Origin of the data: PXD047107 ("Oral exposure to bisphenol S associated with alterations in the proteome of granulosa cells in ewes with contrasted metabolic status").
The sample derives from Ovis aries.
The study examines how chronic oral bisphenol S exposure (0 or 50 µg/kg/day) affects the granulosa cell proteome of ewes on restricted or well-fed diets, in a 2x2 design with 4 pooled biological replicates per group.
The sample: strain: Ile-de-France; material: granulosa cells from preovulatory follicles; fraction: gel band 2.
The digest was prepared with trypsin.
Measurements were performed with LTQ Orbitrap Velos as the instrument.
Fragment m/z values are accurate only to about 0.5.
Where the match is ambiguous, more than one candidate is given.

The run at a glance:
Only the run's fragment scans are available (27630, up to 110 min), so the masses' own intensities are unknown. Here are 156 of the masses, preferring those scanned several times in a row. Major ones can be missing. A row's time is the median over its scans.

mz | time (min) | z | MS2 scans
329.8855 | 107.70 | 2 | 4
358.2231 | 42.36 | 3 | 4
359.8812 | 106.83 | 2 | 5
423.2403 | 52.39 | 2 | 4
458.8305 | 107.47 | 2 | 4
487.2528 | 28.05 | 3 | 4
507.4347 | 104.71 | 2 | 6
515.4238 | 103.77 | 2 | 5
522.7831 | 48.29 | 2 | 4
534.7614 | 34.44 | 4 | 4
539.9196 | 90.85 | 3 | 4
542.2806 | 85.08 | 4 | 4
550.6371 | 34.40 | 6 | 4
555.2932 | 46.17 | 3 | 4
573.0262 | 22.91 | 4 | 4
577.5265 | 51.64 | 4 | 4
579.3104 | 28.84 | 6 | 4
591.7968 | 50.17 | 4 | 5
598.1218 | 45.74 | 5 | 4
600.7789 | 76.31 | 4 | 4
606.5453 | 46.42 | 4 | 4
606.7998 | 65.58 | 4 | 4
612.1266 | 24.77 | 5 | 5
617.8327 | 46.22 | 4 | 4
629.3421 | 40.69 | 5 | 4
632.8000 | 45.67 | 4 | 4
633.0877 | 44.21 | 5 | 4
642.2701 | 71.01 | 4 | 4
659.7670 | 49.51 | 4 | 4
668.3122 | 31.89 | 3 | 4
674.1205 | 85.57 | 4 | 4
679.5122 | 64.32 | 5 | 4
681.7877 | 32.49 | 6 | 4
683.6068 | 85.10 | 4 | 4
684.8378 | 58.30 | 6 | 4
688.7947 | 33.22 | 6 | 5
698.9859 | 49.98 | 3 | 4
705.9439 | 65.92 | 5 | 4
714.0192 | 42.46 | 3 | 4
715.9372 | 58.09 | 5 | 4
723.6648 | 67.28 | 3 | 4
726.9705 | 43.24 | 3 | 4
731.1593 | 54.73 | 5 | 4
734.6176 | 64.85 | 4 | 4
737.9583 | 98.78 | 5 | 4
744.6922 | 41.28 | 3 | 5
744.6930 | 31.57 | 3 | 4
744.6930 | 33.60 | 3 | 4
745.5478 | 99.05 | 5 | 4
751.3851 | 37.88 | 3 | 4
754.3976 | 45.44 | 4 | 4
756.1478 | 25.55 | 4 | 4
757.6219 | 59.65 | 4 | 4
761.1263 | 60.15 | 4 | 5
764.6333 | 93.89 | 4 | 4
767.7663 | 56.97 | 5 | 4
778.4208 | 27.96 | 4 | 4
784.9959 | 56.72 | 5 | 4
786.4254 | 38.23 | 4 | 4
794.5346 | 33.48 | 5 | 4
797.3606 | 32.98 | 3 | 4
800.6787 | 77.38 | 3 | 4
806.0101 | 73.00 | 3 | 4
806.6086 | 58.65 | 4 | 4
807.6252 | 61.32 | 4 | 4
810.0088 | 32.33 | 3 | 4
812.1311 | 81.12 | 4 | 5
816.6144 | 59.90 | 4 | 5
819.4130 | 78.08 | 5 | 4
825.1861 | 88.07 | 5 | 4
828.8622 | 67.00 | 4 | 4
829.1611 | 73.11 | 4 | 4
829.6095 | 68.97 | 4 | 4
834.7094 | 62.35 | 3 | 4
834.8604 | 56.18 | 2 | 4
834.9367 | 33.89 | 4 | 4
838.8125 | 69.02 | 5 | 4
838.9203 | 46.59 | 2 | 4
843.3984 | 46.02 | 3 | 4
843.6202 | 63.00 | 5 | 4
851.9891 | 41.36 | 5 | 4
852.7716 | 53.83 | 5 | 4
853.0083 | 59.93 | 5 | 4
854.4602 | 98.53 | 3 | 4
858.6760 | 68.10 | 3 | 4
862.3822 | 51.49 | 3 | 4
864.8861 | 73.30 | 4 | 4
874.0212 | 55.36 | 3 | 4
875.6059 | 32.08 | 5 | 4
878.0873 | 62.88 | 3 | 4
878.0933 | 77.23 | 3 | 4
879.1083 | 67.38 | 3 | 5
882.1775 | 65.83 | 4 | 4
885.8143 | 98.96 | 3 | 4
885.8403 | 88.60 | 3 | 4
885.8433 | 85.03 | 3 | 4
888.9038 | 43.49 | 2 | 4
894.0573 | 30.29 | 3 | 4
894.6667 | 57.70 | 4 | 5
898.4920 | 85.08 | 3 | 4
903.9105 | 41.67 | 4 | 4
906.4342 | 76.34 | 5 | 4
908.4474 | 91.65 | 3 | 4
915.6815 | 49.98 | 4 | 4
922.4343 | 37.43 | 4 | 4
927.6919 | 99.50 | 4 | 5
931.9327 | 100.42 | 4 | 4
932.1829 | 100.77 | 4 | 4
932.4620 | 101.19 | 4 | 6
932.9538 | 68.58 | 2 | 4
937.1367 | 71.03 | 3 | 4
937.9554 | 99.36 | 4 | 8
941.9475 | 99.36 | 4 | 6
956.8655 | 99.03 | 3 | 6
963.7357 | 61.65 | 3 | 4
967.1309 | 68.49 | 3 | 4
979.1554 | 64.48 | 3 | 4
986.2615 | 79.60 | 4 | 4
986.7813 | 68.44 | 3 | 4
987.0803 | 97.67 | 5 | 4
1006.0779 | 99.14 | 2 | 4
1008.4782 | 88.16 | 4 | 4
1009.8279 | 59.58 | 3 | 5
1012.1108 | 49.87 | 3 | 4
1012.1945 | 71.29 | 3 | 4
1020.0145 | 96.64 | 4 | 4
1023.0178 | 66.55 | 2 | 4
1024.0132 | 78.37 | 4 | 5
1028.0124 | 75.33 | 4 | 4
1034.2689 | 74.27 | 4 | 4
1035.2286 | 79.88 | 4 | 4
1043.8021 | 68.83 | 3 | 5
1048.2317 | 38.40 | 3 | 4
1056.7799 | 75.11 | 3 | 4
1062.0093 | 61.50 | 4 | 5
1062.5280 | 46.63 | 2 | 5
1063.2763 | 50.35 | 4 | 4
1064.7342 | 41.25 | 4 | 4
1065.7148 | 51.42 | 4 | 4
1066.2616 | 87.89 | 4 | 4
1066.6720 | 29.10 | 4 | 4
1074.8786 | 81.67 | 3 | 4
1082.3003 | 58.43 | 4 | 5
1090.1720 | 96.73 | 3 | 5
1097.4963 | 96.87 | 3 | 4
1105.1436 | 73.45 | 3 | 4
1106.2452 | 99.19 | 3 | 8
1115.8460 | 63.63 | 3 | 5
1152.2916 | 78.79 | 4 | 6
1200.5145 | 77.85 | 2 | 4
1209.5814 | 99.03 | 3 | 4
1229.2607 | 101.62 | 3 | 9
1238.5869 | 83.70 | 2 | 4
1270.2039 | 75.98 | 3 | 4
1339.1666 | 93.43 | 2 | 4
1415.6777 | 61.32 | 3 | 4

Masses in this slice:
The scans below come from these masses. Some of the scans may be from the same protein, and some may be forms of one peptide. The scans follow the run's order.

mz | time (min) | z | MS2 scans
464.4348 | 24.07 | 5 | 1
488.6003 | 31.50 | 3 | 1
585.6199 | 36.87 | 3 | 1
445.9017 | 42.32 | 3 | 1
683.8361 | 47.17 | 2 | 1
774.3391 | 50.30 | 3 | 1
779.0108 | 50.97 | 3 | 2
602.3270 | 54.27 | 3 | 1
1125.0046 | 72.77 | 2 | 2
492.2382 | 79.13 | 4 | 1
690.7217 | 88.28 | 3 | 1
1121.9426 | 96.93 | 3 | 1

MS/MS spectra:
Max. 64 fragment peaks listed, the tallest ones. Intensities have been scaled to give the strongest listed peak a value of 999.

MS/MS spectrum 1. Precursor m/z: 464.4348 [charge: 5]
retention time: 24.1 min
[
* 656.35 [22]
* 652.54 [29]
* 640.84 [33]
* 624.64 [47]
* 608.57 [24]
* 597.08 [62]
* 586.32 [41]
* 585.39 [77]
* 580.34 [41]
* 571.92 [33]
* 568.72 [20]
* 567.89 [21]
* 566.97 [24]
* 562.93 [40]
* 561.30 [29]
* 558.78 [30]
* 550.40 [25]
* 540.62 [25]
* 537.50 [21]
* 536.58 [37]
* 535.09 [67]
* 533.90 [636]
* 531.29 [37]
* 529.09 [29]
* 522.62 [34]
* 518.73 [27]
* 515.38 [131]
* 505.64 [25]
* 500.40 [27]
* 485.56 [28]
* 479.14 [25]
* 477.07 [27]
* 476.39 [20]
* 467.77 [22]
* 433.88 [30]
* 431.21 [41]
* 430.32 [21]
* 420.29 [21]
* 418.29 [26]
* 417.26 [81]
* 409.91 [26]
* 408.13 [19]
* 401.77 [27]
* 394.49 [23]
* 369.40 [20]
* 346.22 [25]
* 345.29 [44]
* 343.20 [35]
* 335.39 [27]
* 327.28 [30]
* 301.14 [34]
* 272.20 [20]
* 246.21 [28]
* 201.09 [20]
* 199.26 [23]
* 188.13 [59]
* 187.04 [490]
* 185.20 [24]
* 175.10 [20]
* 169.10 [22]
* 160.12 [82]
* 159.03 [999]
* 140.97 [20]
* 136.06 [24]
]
Best match: SVDDYHGC[+57.0215]HLAKVPSHAVVAR
P(correct): 99%
Protein: Signal recognition particle receptor subunit beta (JEQ12_001804, A0A836AQP3)
Fragment assignments: Imm-Y 136.06, a2 159.03, y1 175.10, b2 187.04, y2 246.21, y3 345.29, b4 417.26, b4 M+1 418.29, y5 515.38, y6 652.54

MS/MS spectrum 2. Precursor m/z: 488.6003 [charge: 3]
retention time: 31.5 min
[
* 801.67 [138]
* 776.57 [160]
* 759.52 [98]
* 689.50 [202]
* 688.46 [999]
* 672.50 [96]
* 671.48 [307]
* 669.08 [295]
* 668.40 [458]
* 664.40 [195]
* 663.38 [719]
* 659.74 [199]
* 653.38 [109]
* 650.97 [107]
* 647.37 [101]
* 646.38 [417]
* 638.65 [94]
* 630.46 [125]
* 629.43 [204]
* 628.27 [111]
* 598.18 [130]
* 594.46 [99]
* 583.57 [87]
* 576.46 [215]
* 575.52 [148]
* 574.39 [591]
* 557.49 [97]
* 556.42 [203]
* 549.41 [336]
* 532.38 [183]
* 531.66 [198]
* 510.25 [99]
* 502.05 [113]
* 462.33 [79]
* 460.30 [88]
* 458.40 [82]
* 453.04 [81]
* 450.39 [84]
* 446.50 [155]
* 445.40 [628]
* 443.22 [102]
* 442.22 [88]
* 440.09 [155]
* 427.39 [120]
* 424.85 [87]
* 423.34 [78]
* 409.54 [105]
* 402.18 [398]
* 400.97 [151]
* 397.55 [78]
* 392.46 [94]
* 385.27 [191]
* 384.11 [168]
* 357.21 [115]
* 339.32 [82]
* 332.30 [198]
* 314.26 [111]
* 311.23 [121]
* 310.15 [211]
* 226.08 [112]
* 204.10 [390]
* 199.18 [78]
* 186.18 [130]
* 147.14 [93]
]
Best match: KGTDFNLNELKGK
P(correct): 99%
Protein: Signal recognition particle receptor subunit beta (JEQ12_001804, A0A836AQP3)
Fragment assignments: y1 147.14, b2 186.18, y2 204.10, y3-H2O 314.26, y3 332.30, b4-NH3 385.27, b4 402.18, y4-H2O 427.39, y4 445.40, y4 M+1 446.50, y8++ 458.40, b9++ 510.25, b5 549.41, y5-H2O 556.42, y5-H2O M+1 557.49, y5 574.39, y5 M+1 575.52, b6 663.38, b6 M+1 664.40, y12++ 668.40, y6 688.46, y6 M+1 689.50

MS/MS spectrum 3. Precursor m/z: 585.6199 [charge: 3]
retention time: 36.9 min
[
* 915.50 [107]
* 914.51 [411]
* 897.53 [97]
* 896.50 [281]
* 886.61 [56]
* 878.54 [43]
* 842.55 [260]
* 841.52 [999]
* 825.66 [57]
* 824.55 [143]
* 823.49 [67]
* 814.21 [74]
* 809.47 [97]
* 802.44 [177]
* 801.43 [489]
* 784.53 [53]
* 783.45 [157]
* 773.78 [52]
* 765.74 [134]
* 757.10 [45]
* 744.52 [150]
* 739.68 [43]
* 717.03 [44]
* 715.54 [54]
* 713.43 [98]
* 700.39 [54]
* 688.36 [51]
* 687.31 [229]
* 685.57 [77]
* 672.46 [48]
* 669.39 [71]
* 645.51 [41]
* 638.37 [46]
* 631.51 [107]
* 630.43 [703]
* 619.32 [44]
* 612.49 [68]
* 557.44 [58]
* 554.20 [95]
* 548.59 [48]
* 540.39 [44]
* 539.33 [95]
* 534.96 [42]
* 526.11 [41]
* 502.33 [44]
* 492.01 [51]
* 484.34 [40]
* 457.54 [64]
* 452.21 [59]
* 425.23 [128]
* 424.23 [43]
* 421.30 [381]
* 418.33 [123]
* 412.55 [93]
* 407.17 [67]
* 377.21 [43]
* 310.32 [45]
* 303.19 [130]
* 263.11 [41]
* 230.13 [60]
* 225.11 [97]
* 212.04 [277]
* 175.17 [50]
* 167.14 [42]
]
Best match: HSTVFDNLPNPDDRK
P(correct): 99%
Protein: Signal recognition particle receptor subunit beta (JEQ12_001804, A0A836AQP3)
Fragment assignments: b2 225.11, y2 303.19, y3 418.33, y7++ 421.30, b4 425.23, y9++ 534.96, y5 630.43, y5 M+1 631.51, b6 687.31, b6 M+1 688.36, y12++ 715.54, y6 744.52, b7-H2O 783.45, b7-H2O M+1 784.53, b7 801.43, b7 M+1 802.44, y14++ 809.47, y7-H2O 823.49, y7 841.52, y7 M+1 842.55, b8-H2O 896.50, b8-H2O M+1 897.53, b8 914.51, b8 M+1 915.50

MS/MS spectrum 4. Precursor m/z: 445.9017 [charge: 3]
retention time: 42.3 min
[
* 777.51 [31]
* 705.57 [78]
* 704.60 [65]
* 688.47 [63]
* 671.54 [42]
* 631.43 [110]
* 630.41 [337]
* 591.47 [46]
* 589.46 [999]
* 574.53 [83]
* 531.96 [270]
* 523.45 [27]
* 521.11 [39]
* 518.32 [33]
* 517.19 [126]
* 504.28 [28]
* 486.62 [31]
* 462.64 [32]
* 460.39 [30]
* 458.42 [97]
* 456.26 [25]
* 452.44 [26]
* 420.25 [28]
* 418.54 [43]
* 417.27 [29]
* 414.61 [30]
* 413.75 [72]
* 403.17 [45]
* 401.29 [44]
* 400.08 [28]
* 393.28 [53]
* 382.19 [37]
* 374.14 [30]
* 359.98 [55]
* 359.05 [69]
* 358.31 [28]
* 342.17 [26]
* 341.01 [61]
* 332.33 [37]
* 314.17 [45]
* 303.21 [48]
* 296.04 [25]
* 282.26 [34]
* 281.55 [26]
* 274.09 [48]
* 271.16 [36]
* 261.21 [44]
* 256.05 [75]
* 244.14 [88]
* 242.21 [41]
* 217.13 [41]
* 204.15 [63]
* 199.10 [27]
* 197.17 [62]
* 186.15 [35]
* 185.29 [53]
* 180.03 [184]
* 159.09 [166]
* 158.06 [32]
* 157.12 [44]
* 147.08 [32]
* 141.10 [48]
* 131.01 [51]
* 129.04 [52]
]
Relative to scan 2, the neutral mass is about 128.10 Da lighter. The peaks in common include scan 2's y1, y2, y3, y5, y6 and y8++. Moved by the same mass: that scan's b4 to 274.09 (b3 here).
Best match: GTDFNLNELKGK
P(correct): 99%
Protein: Signal recognition particle receptor subunit beta (JEQ12_001804, A0A836AQP3)
Fragment assignments: b2-H2O 141.10, y1 147.08, b2 159.09, y2 204.15, b3 274.09, y3 332.33, y7++ 401.29, b4-H2O 403.17, y8++ 458.42, b5-H2O 517.19, b5-H2O M+1 518.32, y9++ 531.96, y5 574.53, y10++ 589.46, y6 688.47

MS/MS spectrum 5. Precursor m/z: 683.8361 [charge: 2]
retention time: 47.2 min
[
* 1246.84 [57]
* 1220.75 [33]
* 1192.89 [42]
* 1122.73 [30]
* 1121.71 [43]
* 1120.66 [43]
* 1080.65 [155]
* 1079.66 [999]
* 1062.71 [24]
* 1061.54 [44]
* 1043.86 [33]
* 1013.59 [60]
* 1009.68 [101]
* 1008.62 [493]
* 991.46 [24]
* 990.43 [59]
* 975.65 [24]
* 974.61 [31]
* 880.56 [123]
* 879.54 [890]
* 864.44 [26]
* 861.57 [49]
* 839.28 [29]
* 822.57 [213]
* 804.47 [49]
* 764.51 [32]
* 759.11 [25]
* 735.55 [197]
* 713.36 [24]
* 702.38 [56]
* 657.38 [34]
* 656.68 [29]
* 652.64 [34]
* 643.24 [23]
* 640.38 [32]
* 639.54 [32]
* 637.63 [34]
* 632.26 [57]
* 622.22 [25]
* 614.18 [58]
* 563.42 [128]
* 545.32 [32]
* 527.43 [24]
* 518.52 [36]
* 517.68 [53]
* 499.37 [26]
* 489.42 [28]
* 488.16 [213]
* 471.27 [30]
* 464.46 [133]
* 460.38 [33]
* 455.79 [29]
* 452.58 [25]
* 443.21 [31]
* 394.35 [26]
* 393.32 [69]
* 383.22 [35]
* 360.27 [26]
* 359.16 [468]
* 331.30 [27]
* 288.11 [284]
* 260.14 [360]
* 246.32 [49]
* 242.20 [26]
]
Best match: C[+71.0371]LAEGSGDVAFVK
P(correct): 90%
Protein: Signal recognition particle receptor subunit beta (JEQ12_001804, A0A836AQP3)
Fragment assignments: y2 246.32, a2 260.14, b2 288.11, a3 331.30, b3 359.16, b3 M+1 360.27, y3 393.32, a4 460.38, y4 464.46, b4 488.16, b5-H2O 527.43, b5 545.32, y5 563.42, y7 735.55, y8 822.57, y9-H2O 861.57, y9 879.54, y9 M+1 880.56, b10 974.61, b10 M+1 975.65, y10 1008.62, y10 M+1 1009.68, y11-H2O 1061.54, y11-H2O M+1 1062.71, y11 1079.66, y11 M+1 1080.65, b12 1220.75

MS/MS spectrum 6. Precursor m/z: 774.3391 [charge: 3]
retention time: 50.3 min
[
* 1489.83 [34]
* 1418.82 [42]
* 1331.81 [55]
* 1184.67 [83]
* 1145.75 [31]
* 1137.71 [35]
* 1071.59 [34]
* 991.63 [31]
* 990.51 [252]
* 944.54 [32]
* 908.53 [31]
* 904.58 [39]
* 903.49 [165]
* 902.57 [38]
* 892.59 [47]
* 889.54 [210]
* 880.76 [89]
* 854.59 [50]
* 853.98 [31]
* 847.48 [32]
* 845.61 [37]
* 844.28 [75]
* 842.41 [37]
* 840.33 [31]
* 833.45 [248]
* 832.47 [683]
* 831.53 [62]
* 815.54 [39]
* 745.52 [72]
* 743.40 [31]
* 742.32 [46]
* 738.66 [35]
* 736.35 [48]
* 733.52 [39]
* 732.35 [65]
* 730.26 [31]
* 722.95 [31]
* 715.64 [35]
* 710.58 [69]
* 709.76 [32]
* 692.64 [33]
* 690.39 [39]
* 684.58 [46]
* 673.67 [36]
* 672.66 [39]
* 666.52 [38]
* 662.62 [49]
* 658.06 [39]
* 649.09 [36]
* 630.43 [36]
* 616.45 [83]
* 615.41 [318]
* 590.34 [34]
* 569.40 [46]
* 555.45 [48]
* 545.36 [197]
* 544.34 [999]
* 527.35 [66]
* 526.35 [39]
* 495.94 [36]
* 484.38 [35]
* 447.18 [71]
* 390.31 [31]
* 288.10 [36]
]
Best match: INNC[+57.0215]KFDEYFSAGC[+57.0215]APGSQR
P(correct): 99%
Protein: Signal recognition particle receptor subunit beta (JEQ12_001804, A0A836AQP3)
Fragment assignments: y3 390.31, b4-H2O 484.38, y10++ 495.94, y5-H2O 526.35, y5-NH3 527.35, y5 544.34, y5 M+1 545.36, y11++ 569.40, y6 615.41, y6 M+1 616.45, b5 630.43, b10++ 666.52, y13++ 715.64, b12++ 745.52, y8 832.47, y8 M+1 833.45, b14++ 853.98, b15-H2O++ or b15-NH3++ 880.76, b15++ 889.54, b7 892.59, y9 903.49, y9 M+1 904.58, y10 or y17++ 990.51, y11 1137.71, b9 1184.67, b11 1418.82, b12 1489.83

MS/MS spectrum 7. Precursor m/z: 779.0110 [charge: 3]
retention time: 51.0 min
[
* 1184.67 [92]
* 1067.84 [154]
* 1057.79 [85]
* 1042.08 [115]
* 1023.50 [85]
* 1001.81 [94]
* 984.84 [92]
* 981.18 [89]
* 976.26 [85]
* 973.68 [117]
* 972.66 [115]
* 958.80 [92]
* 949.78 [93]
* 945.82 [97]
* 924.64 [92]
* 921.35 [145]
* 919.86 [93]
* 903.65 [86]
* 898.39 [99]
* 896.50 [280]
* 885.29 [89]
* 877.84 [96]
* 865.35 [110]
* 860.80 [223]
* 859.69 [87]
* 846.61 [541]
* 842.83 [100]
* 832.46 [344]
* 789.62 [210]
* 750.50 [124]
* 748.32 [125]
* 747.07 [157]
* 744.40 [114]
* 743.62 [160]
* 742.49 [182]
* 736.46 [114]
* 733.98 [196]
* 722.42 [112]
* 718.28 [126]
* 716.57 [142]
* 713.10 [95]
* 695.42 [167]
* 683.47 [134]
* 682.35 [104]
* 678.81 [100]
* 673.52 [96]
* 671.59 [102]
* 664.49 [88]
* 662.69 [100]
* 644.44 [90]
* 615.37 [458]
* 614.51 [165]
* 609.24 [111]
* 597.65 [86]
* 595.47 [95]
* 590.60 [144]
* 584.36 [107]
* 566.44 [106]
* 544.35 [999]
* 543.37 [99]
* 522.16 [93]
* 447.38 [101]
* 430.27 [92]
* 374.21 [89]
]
Best match: INNC[+57.0215]KFDEYFSAGC[+71.0371]APGSQR
P(correct): 35%
Protein: Signal recognition particle receptor subunit beta (JEQ12_001804, A0A836AQP3), if the peptide is right
Fragment assignments: y4-NH3 430.27, y4 447.38, y5 544.35, y6 615.37, y13++ 722.42, y7 789.62, y8 846.61, b15++ 896.50, b17++ 973.68, b9 1184.67

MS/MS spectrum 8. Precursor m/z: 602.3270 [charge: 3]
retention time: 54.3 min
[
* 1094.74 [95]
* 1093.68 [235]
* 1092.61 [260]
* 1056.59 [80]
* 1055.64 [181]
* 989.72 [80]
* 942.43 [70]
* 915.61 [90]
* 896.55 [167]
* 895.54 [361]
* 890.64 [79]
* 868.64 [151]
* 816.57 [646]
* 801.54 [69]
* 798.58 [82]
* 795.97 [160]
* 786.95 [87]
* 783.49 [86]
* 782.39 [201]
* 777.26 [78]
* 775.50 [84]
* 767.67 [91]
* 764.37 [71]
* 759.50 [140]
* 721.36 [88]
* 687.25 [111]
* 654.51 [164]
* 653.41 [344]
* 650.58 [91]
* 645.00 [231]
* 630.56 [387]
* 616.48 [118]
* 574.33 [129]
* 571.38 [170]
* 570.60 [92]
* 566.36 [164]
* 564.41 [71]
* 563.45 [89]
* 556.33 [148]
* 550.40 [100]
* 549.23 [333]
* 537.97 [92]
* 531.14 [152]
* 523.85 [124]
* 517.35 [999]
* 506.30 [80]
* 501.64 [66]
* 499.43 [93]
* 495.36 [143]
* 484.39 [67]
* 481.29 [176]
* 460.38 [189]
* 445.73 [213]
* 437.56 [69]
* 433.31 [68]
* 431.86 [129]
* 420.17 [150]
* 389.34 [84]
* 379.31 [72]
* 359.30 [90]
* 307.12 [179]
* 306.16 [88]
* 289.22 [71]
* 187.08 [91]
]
Best match: DVGPHRDLVGELGTAIR
P(correct): 99%
Protein: Alpha-L-fucosidase 1 (FUCA1, A0AC11BM53)
Fragment assignments: y3 359.30, b7++ 389.34, b8++ 445.73, y4 460.38, b9++ 495.36, y5-H2O 499.43, b5 506.30, y5 517.35, b10++ 523.85, y6 630.56, b12++ 645.00, y12++ 650.58, y7 or b15++ 759.50, y14++ 767.67, b7 777.26, y15++ 795.97, y8 816.57, b8 890.64, y9 915.61, b9 989.72

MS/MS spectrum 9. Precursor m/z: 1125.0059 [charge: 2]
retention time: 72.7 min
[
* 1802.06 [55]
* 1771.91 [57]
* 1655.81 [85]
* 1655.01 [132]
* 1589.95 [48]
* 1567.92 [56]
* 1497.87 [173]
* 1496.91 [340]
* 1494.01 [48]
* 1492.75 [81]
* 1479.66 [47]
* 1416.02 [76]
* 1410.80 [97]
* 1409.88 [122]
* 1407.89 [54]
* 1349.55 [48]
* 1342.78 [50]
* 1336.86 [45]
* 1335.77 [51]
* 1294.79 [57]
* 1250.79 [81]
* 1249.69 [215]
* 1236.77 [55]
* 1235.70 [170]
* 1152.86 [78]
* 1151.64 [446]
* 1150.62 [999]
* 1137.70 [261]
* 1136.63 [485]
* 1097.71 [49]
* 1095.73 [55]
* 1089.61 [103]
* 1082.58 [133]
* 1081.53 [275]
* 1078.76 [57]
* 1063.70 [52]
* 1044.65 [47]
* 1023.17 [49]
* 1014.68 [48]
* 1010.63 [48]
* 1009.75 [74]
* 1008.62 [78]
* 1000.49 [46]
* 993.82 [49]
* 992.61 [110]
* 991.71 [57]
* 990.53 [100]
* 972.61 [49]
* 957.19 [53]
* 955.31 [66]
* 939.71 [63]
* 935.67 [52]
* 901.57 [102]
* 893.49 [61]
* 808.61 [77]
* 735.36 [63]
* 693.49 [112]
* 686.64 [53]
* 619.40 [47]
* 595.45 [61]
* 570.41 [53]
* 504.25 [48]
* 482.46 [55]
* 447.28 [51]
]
Best match: none found

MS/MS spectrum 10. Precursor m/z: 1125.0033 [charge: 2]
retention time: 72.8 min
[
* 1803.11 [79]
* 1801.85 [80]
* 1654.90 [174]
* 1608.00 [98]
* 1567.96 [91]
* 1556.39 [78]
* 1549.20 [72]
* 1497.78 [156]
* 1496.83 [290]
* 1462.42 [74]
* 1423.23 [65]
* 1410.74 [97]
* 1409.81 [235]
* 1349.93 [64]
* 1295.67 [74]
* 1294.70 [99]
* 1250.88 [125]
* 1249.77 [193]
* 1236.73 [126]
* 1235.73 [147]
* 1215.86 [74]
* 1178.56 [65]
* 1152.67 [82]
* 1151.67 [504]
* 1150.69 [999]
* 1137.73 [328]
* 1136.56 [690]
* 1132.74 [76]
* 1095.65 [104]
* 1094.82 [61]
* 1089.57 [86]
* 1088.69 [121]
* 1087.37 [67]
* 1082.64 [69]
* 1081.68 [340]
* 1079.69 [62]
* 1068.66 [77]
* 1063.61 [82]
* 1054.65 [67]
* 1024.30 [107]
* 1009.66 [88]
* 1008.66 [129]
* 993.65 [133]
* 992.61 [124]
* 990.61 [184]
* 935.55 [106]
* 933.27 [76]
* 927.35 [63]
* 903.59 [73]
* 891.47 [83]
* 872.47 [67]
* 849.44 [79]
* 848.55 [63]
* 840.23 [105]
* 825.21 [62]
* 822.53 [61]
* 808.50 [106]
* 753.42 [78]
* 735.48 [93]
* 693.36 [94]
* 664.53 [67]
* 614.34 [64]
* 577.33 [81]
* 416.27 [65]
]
Best match: AAASFFSASC[+57.0215]VPC[+71.0371]ADQSSFPK
P(correct): 70%
Protein: Signal recognition particle receptor subunit beta (JEQ12_001804, A0A836AQP3), if the peptide is right
Fragment assignments: b6-H2O 577.33, b7-H2O 664.53, y6 693.36, b8-H2O 735.48, b8 753.42, y7 808.50, b9-H2O 822.53, b11-H2O 1081.68, y10-H2O 1132.74, y10 1150.69, y10 M+1 1151.67, b12-H2O 1178.56, y11 1249.77, y11 M+1 1250.88, y12 1409.81, y12 M+1 1410.74, y13 1496.83, y13 M+1 1497.78, y14 1567.96, y15 1654.90, y16 1801.85

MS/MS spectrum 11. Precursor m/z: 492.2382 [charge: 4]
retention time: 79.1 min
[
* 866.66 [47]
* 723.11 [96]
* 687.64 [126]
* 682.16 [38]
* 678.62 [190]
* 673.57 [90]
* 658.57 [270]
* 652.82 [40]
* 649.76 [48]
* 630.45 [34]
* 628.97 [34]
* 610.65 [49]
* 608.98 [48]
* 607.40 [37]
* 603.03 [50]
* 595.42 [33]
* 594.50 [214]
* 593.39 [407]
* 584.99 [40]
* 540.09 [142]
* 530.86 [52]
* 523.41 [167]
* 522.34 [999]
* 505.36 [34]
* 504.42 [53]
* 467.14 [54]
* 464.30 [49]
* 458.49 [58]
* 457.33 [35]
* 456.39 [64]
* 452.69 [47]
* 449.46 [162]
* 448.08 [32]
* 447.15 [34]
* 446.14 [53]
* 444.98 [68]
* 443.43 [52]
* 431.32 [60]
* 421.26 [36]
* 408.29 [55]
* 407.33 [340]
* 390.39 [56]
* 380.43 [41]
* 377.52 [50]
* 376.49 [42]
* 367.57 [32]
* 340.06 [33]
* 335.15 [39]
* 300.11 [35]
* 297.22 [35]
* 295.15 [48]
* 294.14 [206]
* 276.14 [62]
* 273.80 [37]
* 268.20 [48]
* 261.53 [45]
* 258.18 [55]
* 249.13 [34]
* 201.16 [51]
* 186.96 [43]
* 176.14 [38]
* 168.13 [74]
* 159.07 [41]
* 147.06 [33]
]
Best match: FTAHFFHPDSWADLFK
P(correct): 99%
Protein: Alpha-L-fucosidase 1 (FUCA1, A0AC11BM53)
Fragment assignments: y1 147.06, Imm-W 159.07, b2 249.13, y2 294.14, y3 407.33, y3 M+1 408.29, y4 522.34, y4 M+1 523.41, y9++ 540.09, y5 593.39, b11-H2O++ 678.62, b11++ 687.64, b12++ 723.11

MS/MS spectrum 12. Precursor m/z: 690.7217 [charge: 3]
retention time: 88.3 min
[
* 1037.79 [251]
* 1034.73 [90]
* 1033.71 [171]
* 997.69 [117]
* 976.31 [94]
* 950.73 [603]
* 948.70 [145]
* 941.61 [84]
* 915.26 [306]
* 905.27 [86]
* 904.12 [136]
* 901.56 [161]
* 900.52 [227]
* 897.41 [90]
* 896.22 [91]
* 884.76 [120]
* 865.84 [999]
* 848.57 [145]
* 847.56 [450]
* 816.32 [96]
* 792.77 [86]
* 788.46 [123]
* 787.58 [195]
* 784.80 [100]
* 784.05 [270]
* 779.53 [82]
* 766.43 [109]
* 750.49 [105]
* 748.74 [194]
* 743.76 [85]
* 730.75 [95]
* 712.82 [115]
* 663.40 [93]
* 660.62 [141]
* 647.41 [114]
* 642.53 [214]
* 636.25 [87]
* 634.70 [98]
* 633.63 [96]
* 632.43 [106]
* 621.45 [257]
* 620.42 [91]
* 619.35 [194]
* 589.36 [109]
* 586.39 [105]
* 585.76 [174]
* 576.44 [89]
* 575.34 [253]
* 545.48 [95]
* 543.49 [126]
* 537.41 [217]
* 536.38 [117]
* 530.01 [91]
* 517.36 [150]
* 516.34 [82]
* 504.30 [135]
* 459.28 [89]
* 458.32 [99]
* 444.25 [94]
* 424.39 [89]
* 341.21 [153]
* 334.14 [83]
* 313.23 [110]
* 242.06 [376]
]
Best match: GLAVYAIVLHWPEYGILR
P(correct): 99%
Protein: Alpha-L-fucosidase 1 (FUCA1, A0AC11BM53)
Fragment assignments: b3 242.06, b4 341.21, y4 458.32, b5 504.30, b6 575.34, b6 M+1 576.44, y9++ 585.76, y5 621.45, y10++ 642.53, y12++ 748.74, y6 750.49, y13++ 784.05, b8 787.58, b8 M+1 788.46, y7 847.56, y7 M+1 848.57, y14++ 865.84, b9 900.52, b9 M+1 901.56, y15++ 915.26, b17++ 948.70, y16++ 950.73, y8 1033.71, y8 M+1 1034.73, b10 1037.79

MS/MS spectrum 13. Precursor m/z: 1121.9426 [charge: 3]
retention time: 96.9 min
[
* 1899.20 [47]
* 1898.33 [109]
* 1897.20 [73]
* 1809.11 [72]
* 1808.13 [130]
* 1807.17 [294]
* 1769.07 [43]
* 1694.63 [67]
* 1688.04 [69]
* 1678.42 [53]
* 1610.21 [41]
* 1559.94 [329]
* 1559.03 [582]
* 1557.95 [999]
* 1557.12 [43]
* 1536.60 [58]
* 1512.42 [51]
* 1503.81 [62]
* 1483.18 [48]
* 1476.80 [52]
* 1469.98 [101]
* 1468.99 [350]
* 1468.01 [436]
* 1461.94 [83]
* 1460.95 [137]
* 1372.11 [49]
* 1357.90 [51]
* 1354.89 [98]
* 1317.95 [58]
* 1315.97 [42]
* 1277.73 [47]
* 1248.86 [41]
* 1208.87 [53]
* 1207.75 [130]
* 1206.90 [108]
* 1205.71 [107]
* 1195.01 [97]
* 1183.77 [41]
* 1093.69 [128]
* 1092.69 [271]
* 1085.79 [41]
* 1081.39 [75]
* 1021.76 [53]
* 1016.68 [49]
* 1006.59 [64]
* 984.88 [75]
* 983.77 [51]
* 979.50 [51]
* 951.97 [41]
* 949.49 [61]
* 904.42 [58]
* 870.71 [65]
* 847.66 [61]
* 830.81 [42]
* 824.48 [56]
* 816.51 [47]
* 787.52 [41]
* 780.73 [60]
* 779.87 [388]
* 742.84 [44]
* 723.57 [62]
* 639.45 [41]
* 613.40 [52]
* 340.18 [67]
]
Best match: WSPNPDKGLLVFLPELPPSALPTEFAWTIK
P(correct): 90%
Protein: Alpha-L-fucosidase 1 (FUCA1, A0AC11BM53)
Fragment assignments: y14++ 779.87, b15++ 847.66, b16++ 904.42, y9 1092.69, y9 M+1 1093.69, y10 1205.71, b11 1207.75, b11 M+1 1208.87, b12 1354.89, y13 1460.95, y13 M+1 1461.94, b13 1468.01, b13 M+1 1468.99, y14 1557.95, y14 M+1 1559.03, b16 1807.17, b16 M+1 1808.13, y17 1897.20

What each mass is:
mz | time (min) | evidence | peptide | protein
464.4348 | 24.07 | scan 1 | SVDDYHGC[+57.0215]HLAKVPSHAVVAR | Signal recognition particle receptor subunit beta (A0A836AQP3)
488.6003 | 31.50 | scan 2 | KGTDFNLNELKGK | Signal recognition particle receptor subunit beta (A0A836AQP3)
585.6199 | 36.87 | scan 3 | HSTVFDNLPNPDDRK | Signal recognition particle receptor subunit beta (A0A836AQP3)
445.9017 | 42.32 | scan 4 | GTDFNLNELKGK | Signal recognition particle receptor subunit beta (A0A836AQP3)
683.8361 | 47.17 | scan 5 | C[+71.0371]LAEGSGDVAFVK | Signal recognition particle receptor subunit beta (A0A836AQP3)
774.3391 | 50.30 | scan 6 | INNC[+57.0215]KFDEYFSAGC[+57.0215]APGSQR | Signal recognition particle receptor subunit beta (A0A836AQP3)
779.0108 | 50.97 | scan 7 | INNC[+57.0215]KFDEYFSAGC[+71.0371]APGSQR (only a guess) | Signal recognition particle receptor subunit beta (A0A836AQP3), if the peptide is right
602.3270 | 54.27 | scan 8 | DVGPHRDLVGELGTAIR | FUCA1
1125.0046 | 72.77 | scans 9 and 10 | AAASFFSASC[+57.0215]VPC[+71.0371]ADQSSFPK (uncertain) | Signal recognition particle receptor subunit beta (A0A836AQP3), if the peptide is right
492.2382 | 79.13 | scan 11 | FTAHFFHPDSWADLFK | FUCA1
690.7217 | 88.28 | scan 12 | GLAVYAIVLHWPEYGILR | FUCA1
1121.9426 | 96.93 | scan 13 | WSPNPDKGLLVFLPELPPSALPTEFAWTIK | FUCA1

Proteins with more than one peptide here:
- Scans 1, 2, 3, 4, 5 and 6: 6 peptides of Signal recognition particle receptor subunit beta (JEQ12_001804, A0A836AQP3). These scans cover residues 799-811, 895-922, 935-955 and 1172-1191 of its 1662 residues. Scans 7 and 10 may belong here too.
- Scans 8, 11, 12 and 13: 4 peptides of Alpha-L-fucosidase 1 (FUCA1, A0AC11BM53). These scans cover residues 114-129, 161-177, 413-430 and 453-482 of its 487 residues.